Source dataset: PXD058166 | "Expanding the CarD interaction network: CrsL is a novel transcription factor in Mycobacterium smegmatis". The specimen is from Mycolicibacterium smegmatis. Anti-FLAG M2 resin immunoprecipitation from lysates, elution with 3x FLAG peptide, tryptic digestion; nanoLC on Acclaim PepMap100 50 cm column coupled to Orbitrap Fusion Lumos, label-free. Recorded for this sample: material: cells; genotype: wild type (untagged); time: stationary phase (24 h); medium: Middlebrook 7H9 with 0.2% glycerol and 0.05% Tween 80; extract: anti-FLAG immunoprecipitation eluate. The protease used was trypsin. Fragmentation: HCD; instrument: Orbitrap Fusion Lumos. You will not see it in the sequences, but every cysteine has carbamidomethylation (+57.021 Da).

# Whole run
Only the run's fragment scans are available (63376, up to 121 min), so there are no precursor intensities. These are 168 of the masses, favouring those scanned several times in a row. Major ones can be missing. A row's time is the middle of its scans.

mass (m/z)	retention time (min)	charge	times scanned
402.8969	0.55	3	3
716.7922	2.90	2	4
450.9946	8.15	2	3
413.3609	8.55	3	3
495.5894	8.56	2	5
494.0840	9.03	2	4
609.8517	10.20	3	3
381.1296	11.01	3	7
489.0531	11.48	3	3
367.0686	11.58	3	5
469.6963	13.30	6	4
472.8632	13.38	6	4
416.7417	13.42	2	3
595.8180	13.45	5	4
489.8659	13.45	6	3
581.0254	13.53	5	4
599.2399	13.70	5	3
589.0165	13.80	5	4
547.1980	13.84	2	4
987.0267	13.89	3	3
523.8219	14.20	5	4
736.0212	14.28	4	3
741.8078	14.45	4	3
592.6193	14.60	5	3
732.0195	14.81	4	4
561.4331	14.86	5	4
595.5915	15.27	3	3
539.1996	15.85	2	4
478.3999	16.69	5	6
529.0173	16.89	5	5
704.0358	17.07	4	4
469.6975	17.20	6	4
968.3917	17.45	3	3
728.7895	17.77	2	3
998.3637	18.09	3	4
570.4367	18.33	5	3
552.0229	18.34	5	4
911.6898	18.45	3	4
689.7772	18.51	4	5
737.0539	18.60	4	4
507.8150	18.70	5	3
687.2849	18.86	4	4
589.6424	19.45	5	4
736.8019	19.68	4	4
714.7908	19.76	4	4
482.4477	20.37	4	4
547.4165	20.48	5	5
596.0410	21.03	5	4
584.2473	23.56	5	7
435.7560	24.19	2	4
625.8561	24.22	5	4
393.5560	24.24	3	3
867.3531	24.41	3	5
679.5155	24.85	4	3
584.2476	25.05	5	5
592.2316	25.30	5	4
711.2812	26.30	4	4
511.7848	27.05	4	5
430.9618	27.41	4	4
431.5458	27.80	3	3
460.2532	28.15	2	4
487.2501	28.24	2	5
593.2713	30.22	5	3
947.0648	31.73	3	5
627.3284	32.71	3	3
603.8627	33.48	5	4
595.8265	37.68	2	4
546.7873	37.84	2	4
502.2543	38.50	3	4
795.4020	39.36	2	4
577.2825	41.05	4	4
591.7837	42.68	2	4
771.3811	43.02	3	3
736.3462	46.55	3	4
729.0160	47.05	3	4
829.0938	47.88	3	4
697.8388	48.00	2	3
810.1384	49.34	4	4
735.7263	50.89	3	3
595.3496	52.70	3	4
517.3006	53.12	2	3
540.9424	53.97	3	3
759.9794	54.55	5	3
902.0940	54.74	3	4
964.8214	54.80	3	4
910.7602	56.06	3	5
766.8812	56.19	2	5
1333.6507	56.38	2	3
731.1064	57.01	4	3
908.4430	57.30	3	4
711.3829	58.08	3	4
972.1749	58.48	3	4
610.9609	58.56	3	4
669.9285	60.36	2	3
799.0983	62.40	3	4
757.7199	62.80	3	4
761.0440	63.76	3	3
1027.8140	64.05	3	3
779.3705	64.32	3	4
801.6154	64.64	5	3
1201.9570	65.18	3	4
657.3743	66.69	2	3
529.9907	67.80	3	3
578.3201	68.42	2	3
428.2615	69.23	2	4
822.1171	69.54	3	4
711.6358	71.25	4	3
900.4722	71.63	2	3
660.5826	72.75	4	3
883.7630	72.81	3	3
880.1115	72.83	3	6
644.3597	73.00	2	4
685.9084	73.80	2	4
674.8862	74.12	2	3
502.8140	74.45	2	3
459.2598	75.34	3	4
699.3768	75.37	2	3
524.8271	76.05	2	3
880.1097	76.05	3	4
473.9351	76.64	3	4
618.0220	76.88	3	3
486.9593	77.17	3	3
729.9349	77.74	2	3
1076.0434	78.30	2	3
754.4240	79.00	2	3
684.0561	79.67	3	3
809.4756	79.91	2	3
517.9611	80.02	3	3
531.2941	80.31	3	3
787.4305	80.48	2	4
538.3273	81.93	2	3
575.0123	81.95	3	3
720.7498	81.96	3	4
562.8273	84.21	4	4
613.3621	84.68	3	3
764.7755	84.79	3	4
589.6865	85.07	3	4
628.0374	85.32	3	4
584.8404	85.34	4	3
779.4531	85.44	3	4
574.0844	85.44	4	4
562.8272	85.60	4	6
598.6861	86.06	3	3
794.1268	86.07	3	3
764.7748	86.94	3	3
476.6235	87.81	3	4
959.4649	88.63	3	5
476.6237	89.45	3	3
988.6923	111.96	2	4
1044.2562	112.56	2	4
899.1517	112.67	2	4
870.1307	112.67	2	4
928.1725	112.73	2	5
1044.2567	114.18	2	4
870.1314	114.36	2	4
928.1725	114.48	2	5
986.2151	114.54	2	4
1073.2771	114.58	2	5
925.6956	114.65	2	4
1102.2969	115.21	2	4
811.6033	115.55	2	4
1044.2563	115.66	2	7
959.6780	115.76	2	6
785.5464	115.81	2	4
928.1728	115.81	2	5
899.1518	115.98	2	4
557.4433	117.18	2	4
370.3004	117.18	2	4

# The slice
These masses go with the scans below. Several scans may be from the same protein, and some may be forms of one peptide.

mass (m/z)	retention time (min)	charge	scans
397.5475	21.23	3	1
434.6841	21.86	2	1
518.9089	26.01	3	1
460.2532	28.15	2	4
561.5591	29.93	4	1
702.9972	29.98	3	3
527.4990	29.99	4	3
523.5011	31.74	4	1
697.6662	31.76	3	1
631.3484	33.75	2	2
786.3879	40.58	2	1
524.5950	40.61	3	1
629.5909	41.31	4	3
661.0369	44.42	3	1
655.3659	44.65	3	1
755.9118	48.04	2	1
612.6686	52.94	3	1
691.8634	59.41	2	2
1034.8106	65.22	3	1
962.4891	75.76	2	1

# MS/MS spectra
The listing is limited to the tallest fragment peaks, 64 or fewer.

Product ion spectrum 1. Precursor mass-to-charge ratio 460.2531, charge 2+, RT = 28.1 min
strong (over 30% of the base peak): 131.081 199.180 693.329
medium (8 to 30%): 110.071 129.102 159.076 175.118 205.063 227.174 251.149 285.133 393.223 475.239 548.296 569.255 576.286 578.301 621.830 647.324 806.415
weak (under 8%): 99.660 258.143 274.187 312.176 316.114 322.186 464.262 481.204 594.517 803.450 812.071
Marked peaks: y6 (693.329) | a2 (199.180) | y5 (578.301) | y1 (175.118) | y7 (806.415) | b2 (227.174) | y3 (393.223) | y4 (464.262) | y2 (322.186)
Potential peptides:
#1 LIDNAAFR [99%]

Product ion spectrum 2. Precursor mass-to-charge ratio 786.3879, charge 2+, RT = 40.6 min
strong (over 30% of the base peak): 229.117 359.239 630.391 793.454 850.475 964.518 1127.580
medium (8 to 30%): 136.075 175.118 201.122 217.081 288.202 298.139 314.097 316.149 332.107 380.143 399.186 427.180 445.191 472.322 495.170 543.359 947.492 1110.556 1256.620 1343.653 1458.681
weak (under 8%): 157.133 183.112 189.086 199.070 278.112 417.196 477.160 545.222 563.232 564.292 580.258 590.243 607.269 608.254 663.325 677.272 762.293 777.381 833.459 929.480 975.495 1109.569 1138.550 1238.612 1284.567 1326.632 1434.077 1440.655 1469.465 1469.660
Marked peaks: y9 (964.518) | y8 (850.475) | y6 (630.391) | y10 (1127.580) | y3 (359.239) | b2 (229.117) | y7 (793.454) | internal SE (217.081) | y5 (543.359) | y1 (175.118) | b3 (316.149) | internal DSE (332.107) | internal DSE-H2O (314.097) | a2 (201.122) | b4-H2O (427.180) | y4 (472.322) | y12 (1343.653) | immonium Y (136.075) | b3-H2O (298.139) | y10-NH3 (1110.556) | y9-NH3 (947.492) | y2 (288.202) | internal SEY (380.143) | b4 (445.191) | internal DSEY (495.170) | y11 (1256.620) | y13 (1458.681) | internal SE-CO (189.086) | internal YN (278.112) | a5 (580.258) | a4 (417.196) | internal SE-H2O (199.070) | b5-H2O (590.243) | y12-H2O++ (663.325) | prec-H2O++ (777.381) | b7-NH3 (762.293) | b5 (608.254) | y10-H2O (1109.569) | y12-NH3 (1326.632) | y10++ (564.292) | y11-H2O (1238.612) | b12 (1284.567)
Potential peptides:
#1 IDSEYNGYSAIAIR [99%]

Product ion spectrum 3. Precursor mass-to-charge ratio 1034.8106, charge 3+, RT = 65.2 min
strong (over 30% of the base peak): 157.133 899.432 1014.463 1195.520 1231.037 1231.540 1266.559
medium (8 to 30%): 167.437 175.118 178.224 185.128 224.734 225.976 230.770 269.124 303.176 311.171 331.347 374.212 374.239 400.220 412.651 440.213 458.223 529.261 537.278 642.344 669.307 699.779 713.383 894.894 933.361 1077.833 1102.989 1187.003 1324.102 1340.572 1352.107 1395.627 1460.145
Marked peaks: y23++ M+1 (1231.540) | y22++ (1195.520) | y24++ (1266.559) | y23++ (1231.037) | a2 (157.133) | b10 (899.432) | y8 (1014.463) | b2 (185.128) | b5 (458.223) | b5-H2O (440.213) | y22-NH3++ (1187.003) | y3 (374.212) | y1 (175.118) | b7 (642.344) | y16++ (894.894) | y2 (303.176) | y4 (537.278) | b8 (713.383)
Potential peptides:
#1 ALESGLAAGECAIAALQNGGPDDFTNYAQR + a sodium ion in place of a proton (+21.982 Da) (site open) [40%]

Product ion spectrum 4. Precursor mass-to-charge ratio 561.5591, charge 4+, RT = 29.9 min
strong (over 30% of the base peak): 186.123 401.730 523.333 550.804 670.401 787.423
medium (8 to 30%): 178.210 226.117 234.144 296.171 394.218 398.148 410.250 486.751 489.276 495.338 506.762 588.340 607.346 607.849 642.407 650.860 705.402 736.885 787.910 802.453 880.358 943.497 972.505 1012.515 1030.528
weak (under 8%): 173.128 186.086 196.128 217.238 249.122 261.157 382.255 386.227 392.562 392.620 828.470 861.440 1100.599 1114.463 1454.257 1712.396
Marked peaks: y9 (787.423) | y13++ (550.804) | b5 (523.333) | b6 (670.401) | internal GK (186.123) | y17++ (736.885) | b4 (410.250) | b10 (1030.528) | b10-H2O (1012.515) | b10-H2O++ (506.762) | y14++ M+1 (607.849) | y9++ (394.218) | b9 (943.497) | y14++ (607.346) | y15++ (650.860) | y2 (234.144) | a5 (495.338) | a6 (642.407) | y13 (1100.599) | a4 (382.255) | b8 (828.470) | b7++ (386.227) | internal FT (249.122) | internal LF (261.157) | internal GAG (186.086)
Potential peptides:
#1 RPGVLFTGDSLGAGKPASGAGISK [90%]

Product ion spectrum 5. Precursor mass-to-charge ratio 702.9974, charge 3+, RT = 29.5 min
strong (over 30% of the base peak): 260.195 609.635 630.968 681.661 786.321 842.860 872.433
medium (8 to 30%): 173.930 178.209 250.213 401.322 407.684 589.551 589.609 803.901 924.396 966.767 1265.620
Marked peaks: b14++ (786.321) | prec-CH4SO+++ (681.661) | b15++ (842.860) | y16+++ (630.968) | y2 (260.195) | y15++ (872.433) | y14++ (803.901) | y11 (1265.620) | b16++ (924.396)
Potential peptides:
#1 SEM(ox)HANRPDSDSLDIYLK [90%]

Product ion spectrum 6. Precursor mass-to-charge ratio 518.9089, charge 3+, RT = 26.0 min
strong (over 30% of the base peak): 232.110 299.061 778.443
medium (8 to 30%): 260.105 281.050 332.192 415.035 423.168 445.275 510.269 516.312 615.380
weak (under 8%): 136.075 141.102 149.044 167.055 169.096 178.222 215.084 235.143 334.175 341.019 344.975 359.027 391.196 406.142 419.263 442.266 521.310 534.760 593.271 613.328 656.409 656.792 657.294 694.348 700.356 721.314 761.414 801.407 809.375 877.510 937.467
Marked peaks: y11++ M+1 (657.294) | y12++ (721.314) | immonium Y (136.075) | y7 (809.375) | y11++ (656.792) | y6 (694.348) | y9++ (534.760) | y8 (937.467)
Potential peptides:
#1 IEDEMKDGGYELR [90%]
Apparently also in the isolation window: CVYVAIGQK (2+, m/z 519.28): b2 (260.105) | y3 (332.192) | b3 (423.168) | y4 (445.275) | y5 (516.312) | b5 (593.271) | y6 (615.380) | y7 (778.443) | y8 (877.510)

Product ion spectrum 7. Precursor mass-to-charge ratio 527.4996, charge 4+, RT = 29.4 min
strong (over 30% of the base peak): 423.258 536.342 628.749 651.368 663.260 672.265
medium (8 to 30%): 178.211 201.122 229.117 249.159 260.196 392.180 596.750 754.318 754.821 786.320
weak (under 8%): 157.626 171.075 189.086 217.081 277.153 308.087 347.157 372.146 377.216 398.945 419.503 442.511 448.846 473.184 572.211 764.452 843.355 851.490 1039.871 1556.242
Marked peaks: b12++ (672.265) | y5 (651.368) | b11++ (628.749) | b12-H2O++ (663.260) | y3 (423.258) | y4 (536.342) | b14++ (786.320) | y2 (260.196) | internal SL (201.122) | internal DIY (392.180) | internal IY-CO (249.159) | internal LD (229.117) | b5 (572.211) | internal IY (277.153) | y6 (764.452) | b11+++ (419.503) | a2 (189.086) | b2 (217.081) | y7 (851.490)
Potential peptides:
#1 SEM(ox)HANRPDSDSLDIYLK [90%]

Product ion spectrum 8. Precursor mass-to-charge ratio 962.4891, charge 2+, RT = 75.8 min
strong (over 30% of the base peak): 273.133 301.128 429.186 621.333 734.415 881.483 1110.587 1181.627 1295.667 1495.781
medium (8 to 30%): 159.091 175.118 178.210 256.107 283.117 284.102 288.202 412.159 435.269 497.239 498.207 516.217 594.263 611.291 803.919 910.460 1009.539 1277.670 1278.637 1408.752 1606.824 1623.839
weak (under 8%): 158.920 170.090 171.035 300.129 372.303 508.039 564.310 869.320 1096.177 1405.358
Marked peaks: y11 (1295.667) | a2 (273.133) | b2 (301.128) | y5 (621.333) | y9 (1110.587) | y7 (881.483) | b3 (429.186) | y10 (1181.627) | y13 (1495.781) | y6 (734.415) | y8 (1009.539) | b4-H2O (498.207) | y3 (435.269) | y1 (175.118) | y12 (1408.752) | y14 (1623.839) | immonium W (159.091) | b4 (516.217) | y14-NH3 (1606.824) | b3-NH3 (412.159) | y11-NH3 (1278.637) | b2-NH3 (284.102) | b5-H2O (611.291) | y2 (288.202) | b2-H2O (283.117) | y4 (564.310)
Potential peptides:
#1 NWQSINATQFLGEFLR [99%]

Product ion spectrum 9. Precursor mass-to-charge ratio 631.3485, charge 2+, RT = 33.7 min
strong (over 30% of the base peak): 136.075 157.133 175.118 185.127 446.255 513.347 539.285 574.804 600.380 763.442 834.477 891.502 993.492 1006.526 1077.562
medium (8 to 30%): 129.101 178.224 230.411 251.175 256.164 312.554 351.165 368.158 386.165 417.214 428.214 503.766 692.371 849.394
Marked peaks: y6 (763.442) | b2 (185.127) | y10++ (539.285) | a2 (157.133) | y8 (891.502) | y5 (600.380) | y10 (1077.562) | y4 (513.347) | y9 (1006.526) | y11++ (574.804) | y7 (834.477) | y1 (175.118) | y8++ (446.255) | immonium Y (136.075) | y9++ (503.766) | b5 (428.214) | b3 (256.164)
Potential peptides:
#1 IAADGAYSPIKR [99%]

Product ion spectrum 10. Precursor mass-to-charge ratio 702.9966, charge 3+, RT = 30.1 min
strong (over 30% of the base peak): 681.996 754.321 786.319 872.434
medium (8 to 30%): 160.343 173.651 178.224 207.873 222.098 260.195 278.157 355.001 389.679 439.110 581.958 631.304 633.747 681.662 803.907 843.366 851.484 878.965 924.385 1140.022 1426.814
Same neutral mass as scan 7, at another charge. The peaks in common include scan 7's b14++, y2 and y7.
Marked peaks: b14++ (786.319) | prec-CH4SO+++ M+1 (681.996) | y15++ (872.434) | prec-CH4SO+++ (681.662) | y14++ (803.907) | y2 (260.195) | b16++ (924.385) | y15+++ (581.958) | y7 (851.484)
Potential peptides:
#1 SEM(ox)HANRPDSDSLDIYLK [90%]

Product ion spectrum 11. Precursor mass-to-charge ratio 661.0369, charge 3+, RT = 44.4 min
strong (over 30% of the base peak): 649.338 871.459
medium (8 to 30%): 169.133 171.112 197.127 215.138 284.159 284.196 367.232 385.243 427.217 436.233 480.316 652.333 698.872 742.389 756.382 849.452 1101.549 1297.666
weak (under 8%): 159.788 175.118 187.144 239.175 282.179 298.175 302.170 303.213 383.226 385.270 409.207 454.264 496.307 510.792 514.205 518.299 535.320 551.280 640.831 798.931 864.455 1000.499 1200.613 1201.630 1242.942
Marked peaks: y12++ (649.338) | y8 (871.459) | y10 (1101.549) | y12 (1297.666) | b4-H2O (367.232) | internal VP (197.127) | y14++ (742.389) | y13++ (698.872) | internal LT (215.138) | internal PVTE (427.217) | b4 (385.243) | y8++ (436.233) | internal VP-CO (169.133) | b5-H2O (480.316) | y16++ (849.452) | b2 (171.112) | internal SVP (284.159) | b3 (284.196) | y9 (1000.499) | y15++ (798.931) | y12-NH3++ (640.831) | y2 (303.213) | internal SVPV (383.226) | internal PVT (298.175) | internal LT-CO (187.144) | y10++ (551.280) | y1 (175.118) | y11 (1200.613) | internal TIS (302.170)
Potential peptides:
#1 GILTISVPVTEPEAAAEKR [99%]

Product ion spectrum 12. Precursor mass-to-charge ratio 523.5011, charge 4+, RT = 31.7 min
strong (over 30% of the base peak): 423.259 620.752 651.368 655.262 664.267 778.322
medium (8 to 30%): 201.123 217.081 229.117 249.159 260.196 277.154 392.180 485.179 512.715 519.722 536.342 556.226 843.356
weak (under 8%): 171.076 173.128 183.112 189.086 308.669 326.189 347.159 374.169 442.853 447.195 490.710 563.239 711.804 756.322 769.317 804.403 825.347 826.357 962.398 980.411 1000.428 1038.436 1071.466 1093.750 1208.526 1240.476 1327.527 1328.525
Relative to scan 7, this peptide measures about 15.99 Da lighter. The peaks in common include scan 7's b2, y2, y3, y4 and y5. Moved by the same mass, divided by the ion's charge: that scan's b11++ to 620.752, b12++ to 664.267, b14++ to 778.322.
Marked peaks: b12++ (664.267) | y5 (651.368) | b11++ (620.752) | b12-H2O++ (655.262) | y3 (423.259) | b14++ (778.322) | y4 (536.342) | y2 (260.196) | internal DIY (392.180) | internal SL (201.123) | internal IY-CO (249.159) | b9++ (519.722) | internal LD (229.117) | b2 (217.081) | b4 (485.179) | internal IY (277.154) | b7 (826.357) | a2 (189.086) | b10++ (563.239) | b13-H2O++ (711.804) | b14-H2O++ (769.317) | b9 (1038.436) | internal SL-CO (173.128) | b12 M+1 (1328.525) | y5++ (326.189) | b12 (1327.527) | internal SL-H2O (183.112)
Potential peptides:
#1 SEMHANRPDSDSLDIYLK [99%]

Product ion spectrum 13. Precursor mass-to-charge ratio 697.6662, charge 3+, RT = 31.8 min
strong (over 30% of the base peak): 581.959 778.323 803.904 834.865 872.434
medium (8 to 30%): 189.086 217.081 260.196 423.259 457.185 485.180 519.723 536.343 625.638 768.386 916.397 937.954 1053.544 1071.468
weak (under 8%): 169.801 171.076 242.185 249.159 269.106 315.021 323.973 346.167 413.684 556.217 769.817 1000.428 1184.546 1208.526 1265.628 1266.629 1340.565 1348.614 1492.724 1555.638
The same neutral mass as scan 12, in a different charge state and at about the same time. Recurring here: that scan's b2, b4, b9++, b14++, y2, y3 and y4.
Marked peaks: b14++ (778.323) | y14++ (803.904) | b15++ (834.865) | y15+++ (581.959) | y15++ (872.434) | y16+++ (625.638) | y2 (260.196) | b2 (217.081) | b16++ (916.397) | y13++ (768.386) | y16++ (937.954) | y4 (536.343) | b9++ (519.723) | y3 (423.259) | b4 (485.180) | a2 (189.086) | a4 (457.185) | y9 (1053.544) | b5 (556.217) | b14-NH3++ (769.817) | b7++ (413.684) | internal MH (269.106) | b14 (1555.638) | y2-H2O (242.185) | y11 M+1 (1266.629) | y11 (1265.628)
Potential peptides:
#1 SEMHANRPDSDSLDIYLK [99%]

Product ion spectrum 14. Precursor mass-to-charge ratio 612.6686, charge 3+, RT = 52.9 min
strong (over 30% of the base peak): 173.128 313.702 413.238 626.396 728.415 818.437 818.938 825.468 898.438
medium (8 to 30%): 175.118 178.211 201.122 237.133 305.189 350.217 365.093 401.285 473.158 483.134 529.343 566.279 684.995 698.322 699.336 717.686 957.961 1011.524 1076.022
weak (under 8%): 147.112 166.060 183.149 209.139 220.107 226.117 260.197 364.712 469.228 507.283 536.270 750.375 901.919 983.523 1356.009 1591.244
Marked peaks: y7 (825.468) | y7++ (413.238) | b7 (898.438) | y13++ M+1 (818.938) | y13++ (818.437) | a2 (173.128) | y6 (728.415) | b8 (1011.524) | internal PREWE (698.322) | internal PPIEE (566.279) | b2 (201.122) | internal PIEE (469.228) | y6++ (364.712) | a8 (983.523) | y1 (147.112) | y2 (260.197)
Potential peptides:
#1 SLPREWELPPIEELK [90%]
Apparently also in the isolation window: VHLYDAFGYKESDRVIAADPAIPQLLR (5+, m/z 612.33): y1 (175.118) | b2 (237.133) | b3 (350.217) | y3 (401.285) | y4 (529.343) | y5 (626.396)

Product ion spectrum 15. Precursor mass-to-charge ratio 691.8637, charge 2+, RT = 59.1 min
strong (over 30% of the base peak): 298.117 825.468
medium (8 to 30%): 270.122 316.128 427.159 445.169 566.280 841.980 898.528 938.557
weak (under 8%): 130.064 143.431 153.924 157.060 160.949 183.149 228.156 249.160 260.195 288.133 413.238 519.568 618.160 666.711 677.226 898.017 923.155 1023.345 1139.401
Against scan 14, this peptide measures about 453.27 Da lighter. Recurring here: scan 14's y2, y7 and y7++. Moved by the same mass: scan 14's b7 to 445.169 (b3 here).
Marked peaks: y7 (825.468) | b2-H2O (298.117) | b3-H2O (427.159) | b2 (316.128) | b3 (445.169) | y8 (938.557) | internal PPIEE (566.280) | y7++ (413.238) | a2 (288.133) | y2 (260.195)
Potential peptides:
#1 EWELPPIEELK [90%]

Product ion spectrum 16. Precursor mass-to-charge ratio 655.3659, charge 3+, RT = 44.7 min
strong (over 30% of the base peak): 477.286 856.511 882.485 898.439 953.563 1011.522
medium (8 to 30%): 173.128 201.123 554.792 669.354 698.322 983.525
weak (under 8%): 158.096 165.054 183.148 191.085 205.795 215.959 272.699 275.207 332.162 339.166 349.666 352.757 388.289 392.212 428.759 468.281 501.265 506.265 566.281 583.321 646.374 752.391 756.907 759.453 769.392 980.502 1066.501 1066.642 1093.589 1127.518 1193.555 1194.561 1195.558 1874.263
Against scan 14, the neutral mass is about 128.09 Da heavier. The peaks in common include that scan's b2, b7 and b8. Moved by the same mass, divided by the ion's charge: scan 14's y1 to 275.207 (y2 here), y2 to 388.289 (y3 here), y6 to 856.511 (y7 here), y6++ to 428.759 (y7++ here), y7 to 953.563 (y8 here).
Marked peaks: y8++ (477.286) | b7 (898.439) | b8 (1011.522) | y7 (856.511) | y8 (953.563) | y14++ (882.485) | a2 (173.128) | internal PREWE (698.322) | a8 (983.525) | b2 (201.123) | b9++ (554.792) | y5 (646.374) | y8-H2O++ (468.281) | y7++ (428.759) | internal PPIEE (566.281) | y9 (1066.642) | y6 (759.453) | b5 (583.321) | b6 (769.392) | b8++ (506.265) | y2 (275.207) | y3 (388.289)
Potential peptides:
#1 SLPREWELPPIEELKK [99%]

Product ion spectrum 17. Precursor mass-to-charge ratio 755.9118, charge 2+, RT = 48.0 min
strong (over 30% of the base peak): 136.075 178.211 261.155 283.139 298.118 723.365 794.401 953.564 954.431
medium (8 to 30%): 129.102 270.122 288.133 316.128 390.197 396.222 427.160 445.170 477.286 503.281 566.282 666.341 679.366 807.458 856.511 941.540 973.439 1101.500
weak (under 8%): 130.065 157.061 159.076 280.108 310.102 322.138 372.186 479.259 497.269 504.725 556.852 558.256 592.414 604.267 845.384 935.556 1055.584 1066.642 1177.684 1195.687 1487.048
Relative to scan 15, the neutral mass is about 128.10 Da heavier. The peaks in common include that scan's b2 and b3. Moved by the same mass, divided by the ion's charge: scan 15's y7 to 953.564 (y8 here), y7++ to 477.286 (y8++ here), y8 to 1066.642 (y9 here).
Marked peaks: y8 (953.564) | b2-H2O (298.118) | b3-H2O (427.160) | b3 (445.170) | y8++ (477.286) | b2 (316.128) | y7 (856.511) | a2 (288.133) | internal PPIEE (566.282) | y1-H2O (129.102) | internal PPIEEL (679.366) | y9 (1066.642) | y8-H2O (935.556) | y10-H2O (1177.684) | y10 (1195.687) | b4 (558.256)
Potential peptides:
#1 EWELPPIEELKK [90%]
Apparently also in the isolation window: SAYPGQITSNM(ox)FCAGYLEGGK (3+, m/z 756.34): b2 (159.076) | y3 (261.155) | b3 (322.138) | y4 (390.197) | y5 (503.281) | b6 (604.267) | y6 (666.341) | y7 (723.365) | y8 (794.401) | y9 (954.431) | y10 (1101.500)

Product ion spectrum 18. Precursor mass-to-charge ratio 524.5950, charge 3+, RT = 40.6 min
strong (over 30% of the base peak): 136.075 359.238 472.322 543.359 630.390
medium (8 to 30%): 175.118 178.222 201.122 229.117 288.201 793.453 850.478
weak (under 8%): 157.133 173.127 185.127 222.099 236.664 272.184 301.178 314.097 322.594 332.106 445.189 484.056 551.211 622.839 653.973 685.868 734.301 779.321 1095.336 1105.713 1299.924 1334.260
The same neutral mass as scan 2, at another charge and at about the same time. Recurring here: scan 2's y1, y2, y3, y4, y5, y6, y7 and y8.
Marked peaks: y6 (630.390) | immonium Y (136.075) | y4 (472.322) | y3 (359.238) | y5 (543.359) | b2 (229.117) | y1 (175.118) | a2 (201.122) | y8 (850.478) | y7 (793.453) | y2 (288.201) | internal DSE-H2O (314.097) | internal AI (185.127) | internal AI-CO (157.133) | b7 (779.321) | b4 (445.189) | internal DSE (332.106) | y5++ (272.184) | y4++ (236.664)
Potential peptides:
#1 IDSEYNGYSAIAIR [99%]

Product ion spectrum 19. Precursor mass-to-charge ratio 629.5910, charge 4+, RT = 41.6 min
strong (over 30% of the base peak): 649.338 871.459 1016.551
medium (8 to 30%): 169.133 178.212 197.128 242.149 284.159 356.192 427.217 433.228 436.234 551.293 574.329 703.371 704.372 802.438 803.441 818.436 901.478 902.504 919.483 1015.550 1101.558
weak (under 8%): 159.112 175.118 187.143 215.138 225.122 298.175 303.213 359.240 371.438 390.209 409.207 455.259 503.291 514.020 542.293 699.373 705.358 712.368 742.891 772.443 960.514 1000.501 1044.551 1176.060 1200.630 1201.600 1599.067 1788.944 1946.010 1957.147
Against scan 11, this peptide measures about 534.25 Da heavier. Shared peaks include scan 11's y1, y2, y8, y8++, y9, y10 and y12++. Moved by the same mass: scan 11's b2 to 705.358 (b7 here), b3 to 818.436 (b8 here), b4 to 919.483 (b9 here).
Marked peaks: y12++ (649.338) | y8 (871.459) | y12+++ (433.228) | y10 (1101.558) | internal PVTE (427.217) | internal VP-CO (169.133) | y8++ (436.234) | b9 (919.483) | b8 (818.436) | internal VP (197.128) | b9-H2O (901.478) | b10-NH3 (1015.550) | y5 (574.329) | b11-H2O++ (551.293) | internal SVP (284.159) | b7 (705.358) | internal LT-CO (187.143) | internal PVT (298.175) | y4 (503.291) | y2 (303.213) | y1 (175.118) | y9 (1000.501) | internal LT (215.138)
Potential peptides:
#1 AGYDKGILTISVPVTEPEAAAEKR [98%]
Apparently also in the isolation window: LQNVVEALTNR (2+, m/z 628.85): b2 (242.149) | b3 (356.192) | y3 (390.209) | b4 (455.259) | y6 (703.371) | y7 (802.438)

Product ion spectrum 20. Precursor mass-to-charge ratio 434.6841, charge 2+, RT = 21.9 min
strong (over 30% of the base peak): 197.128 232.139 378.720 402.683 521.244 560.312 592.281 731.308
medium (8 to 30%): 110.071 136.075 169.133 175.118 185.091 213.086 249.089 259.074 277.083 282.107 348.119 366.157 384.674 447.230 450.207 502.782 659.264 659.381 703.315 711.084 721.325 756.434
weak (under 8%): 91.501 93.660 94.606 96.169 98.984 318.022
Marked peaks: y5 (592.281) | y4 (521.244) | y2 (232.139) | prec-CH4SO++ (402.683) | y3 (450.207) | a2 (249.089) | b2-H2O (259.074) | y6 (721.325) | y1 (175.118) | b2 (277.083) | y6-H2O (703.315) | b2-CH4SO (213.086) | b3 (348.119)
Potential peptides:
#1 M(ox)EAAW(diox)GR [90%]

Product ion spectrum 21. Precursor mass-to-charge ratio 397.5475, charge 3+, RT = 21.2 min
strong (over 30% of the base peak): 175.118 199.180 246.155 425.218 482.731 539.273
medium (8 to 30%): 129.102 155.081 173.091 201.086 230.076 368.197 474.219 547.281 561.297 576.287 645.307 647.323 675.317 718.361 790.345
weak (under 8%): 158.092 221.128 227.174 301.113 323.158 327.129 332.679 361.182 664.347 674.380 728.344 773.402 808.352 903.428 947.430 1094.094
Against scan 1, this peptide measures about 271.13 Da heavier. Recurring here: scan 1's b2 and y1. Moved by the same mass: scan 1's y3 to 664.347 (y5 here).
Marked peaks: y8++ (482.731) | y7++ (425.218) | a2 (199.180) | y9++ (539.273) | y1 (175.118) | y5-NH3 (647.323) | y4-NH3 (576.287) | internal DN (230.076) | y8-NH3++ (474.219) | y6++ (368.197) | y6-NH3 (718.361) | y1-NH3 (158.092) | internal DNA (301.113) | y5++ (332.679) | b2 (227.174) | y8-NH3 (947.430) | y5 (664.347)
Potential peptides:
#1 LIDNAAFRDR [99%]

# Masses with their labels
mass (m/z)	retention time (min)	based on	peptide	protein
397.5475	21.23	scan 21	LIDNAAFRDR	Geranylgeranyl reductase (I7G7T9)
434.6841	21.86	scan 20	M(ox)EAAW(diox)GR	Geranylgeranyl reductase (I7G7T9)
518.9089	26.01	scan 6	IEDEMKDGGYELR	hspX
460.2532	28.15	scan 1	LIDNAAFR	Geranylgeranyl reductase (I7G7T9)
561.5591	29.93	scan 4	RPGVLFTGDSLGAGKPASGAGISK	Geranylgeranyl reductase (I7G7T9)
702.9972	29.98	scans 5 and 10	SEM(ox)HANRPDSDSLDIYLK	Geranylgeranyl reductase (I7G7T9)
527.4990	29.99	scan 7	SEM(ox)HANRPDSDSLDIYLK	Geranylgeranyl reductase (I7G7T9)
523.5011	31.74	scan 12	SEMHANRPDSDSLDIYLK	Geranylgeranyl reductase (I7G7T9)
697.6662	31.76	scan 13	SEMHANRPDSDSLDIYLK	Geranylgeranyl reductase (I7G7T9)
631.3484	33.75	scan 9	IAADGAYSPIKR	Geranylgeranyl reductase (I7G7T9)
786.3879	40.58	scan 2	IDSEYNGYSAIAIR	Geranylgeranyl reductase (I7G7T9)
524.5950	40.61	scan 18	IDSEYNGYSAIAIR	Geranylgeranyl reductase (I7G7T9)
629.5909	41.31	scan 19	AGYDKGILTISVPVTEPEAAAEKR	hspX
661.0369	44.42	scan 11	GILTISVPVTEPEAAAEKR	hspX
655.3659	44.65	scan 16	SLPREWELPPIEELKK	Geranylgeranyl reductase (I7G7T9)
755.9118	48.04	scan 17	EWELPPIEELKK	Geranylgeranyl reductase (I7G7T9)
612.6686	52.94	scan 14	SLPREWELPPIEELK	Geranylgeranyl reductase (I7G7T9)
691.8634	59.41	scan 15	EWELPPIEELK	Geranylgeranyl reductase (I7G7T9)
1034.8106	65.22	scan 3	ALESGLAAGECAIAALQNGGPDDFTNYAQR + a sodium ion in place of a proton (+21.982 Da) (site open) (only a guess)	Geranylgeranyl reductase (I7G7T9), if the peptide is right
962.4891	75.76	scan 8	NWQSINATQFLGEFLR	Geranylgeranyl reductase (I7G7T9)

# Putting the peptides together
- Scans 1, 2, 4, 5, 7, 8, 9, 10, 12, 13, 14, 15, 16, 17, 18, 20 and 21: 12 peptides of Geranylgeranyl reductase (MSMEI_0998, I7G7T9). These scans cover residues 153-164, 168-199, 233-264, 284-307, 338-344 and 368-377 of its 395 residues. Scan 3 may belong here too.
- Scans 6, 11 and 19: 3 peptides of Heat shock protein hspX (hspX, I7FFV0). These scans cover residues 41-53 and 114-137 of its 145 residues.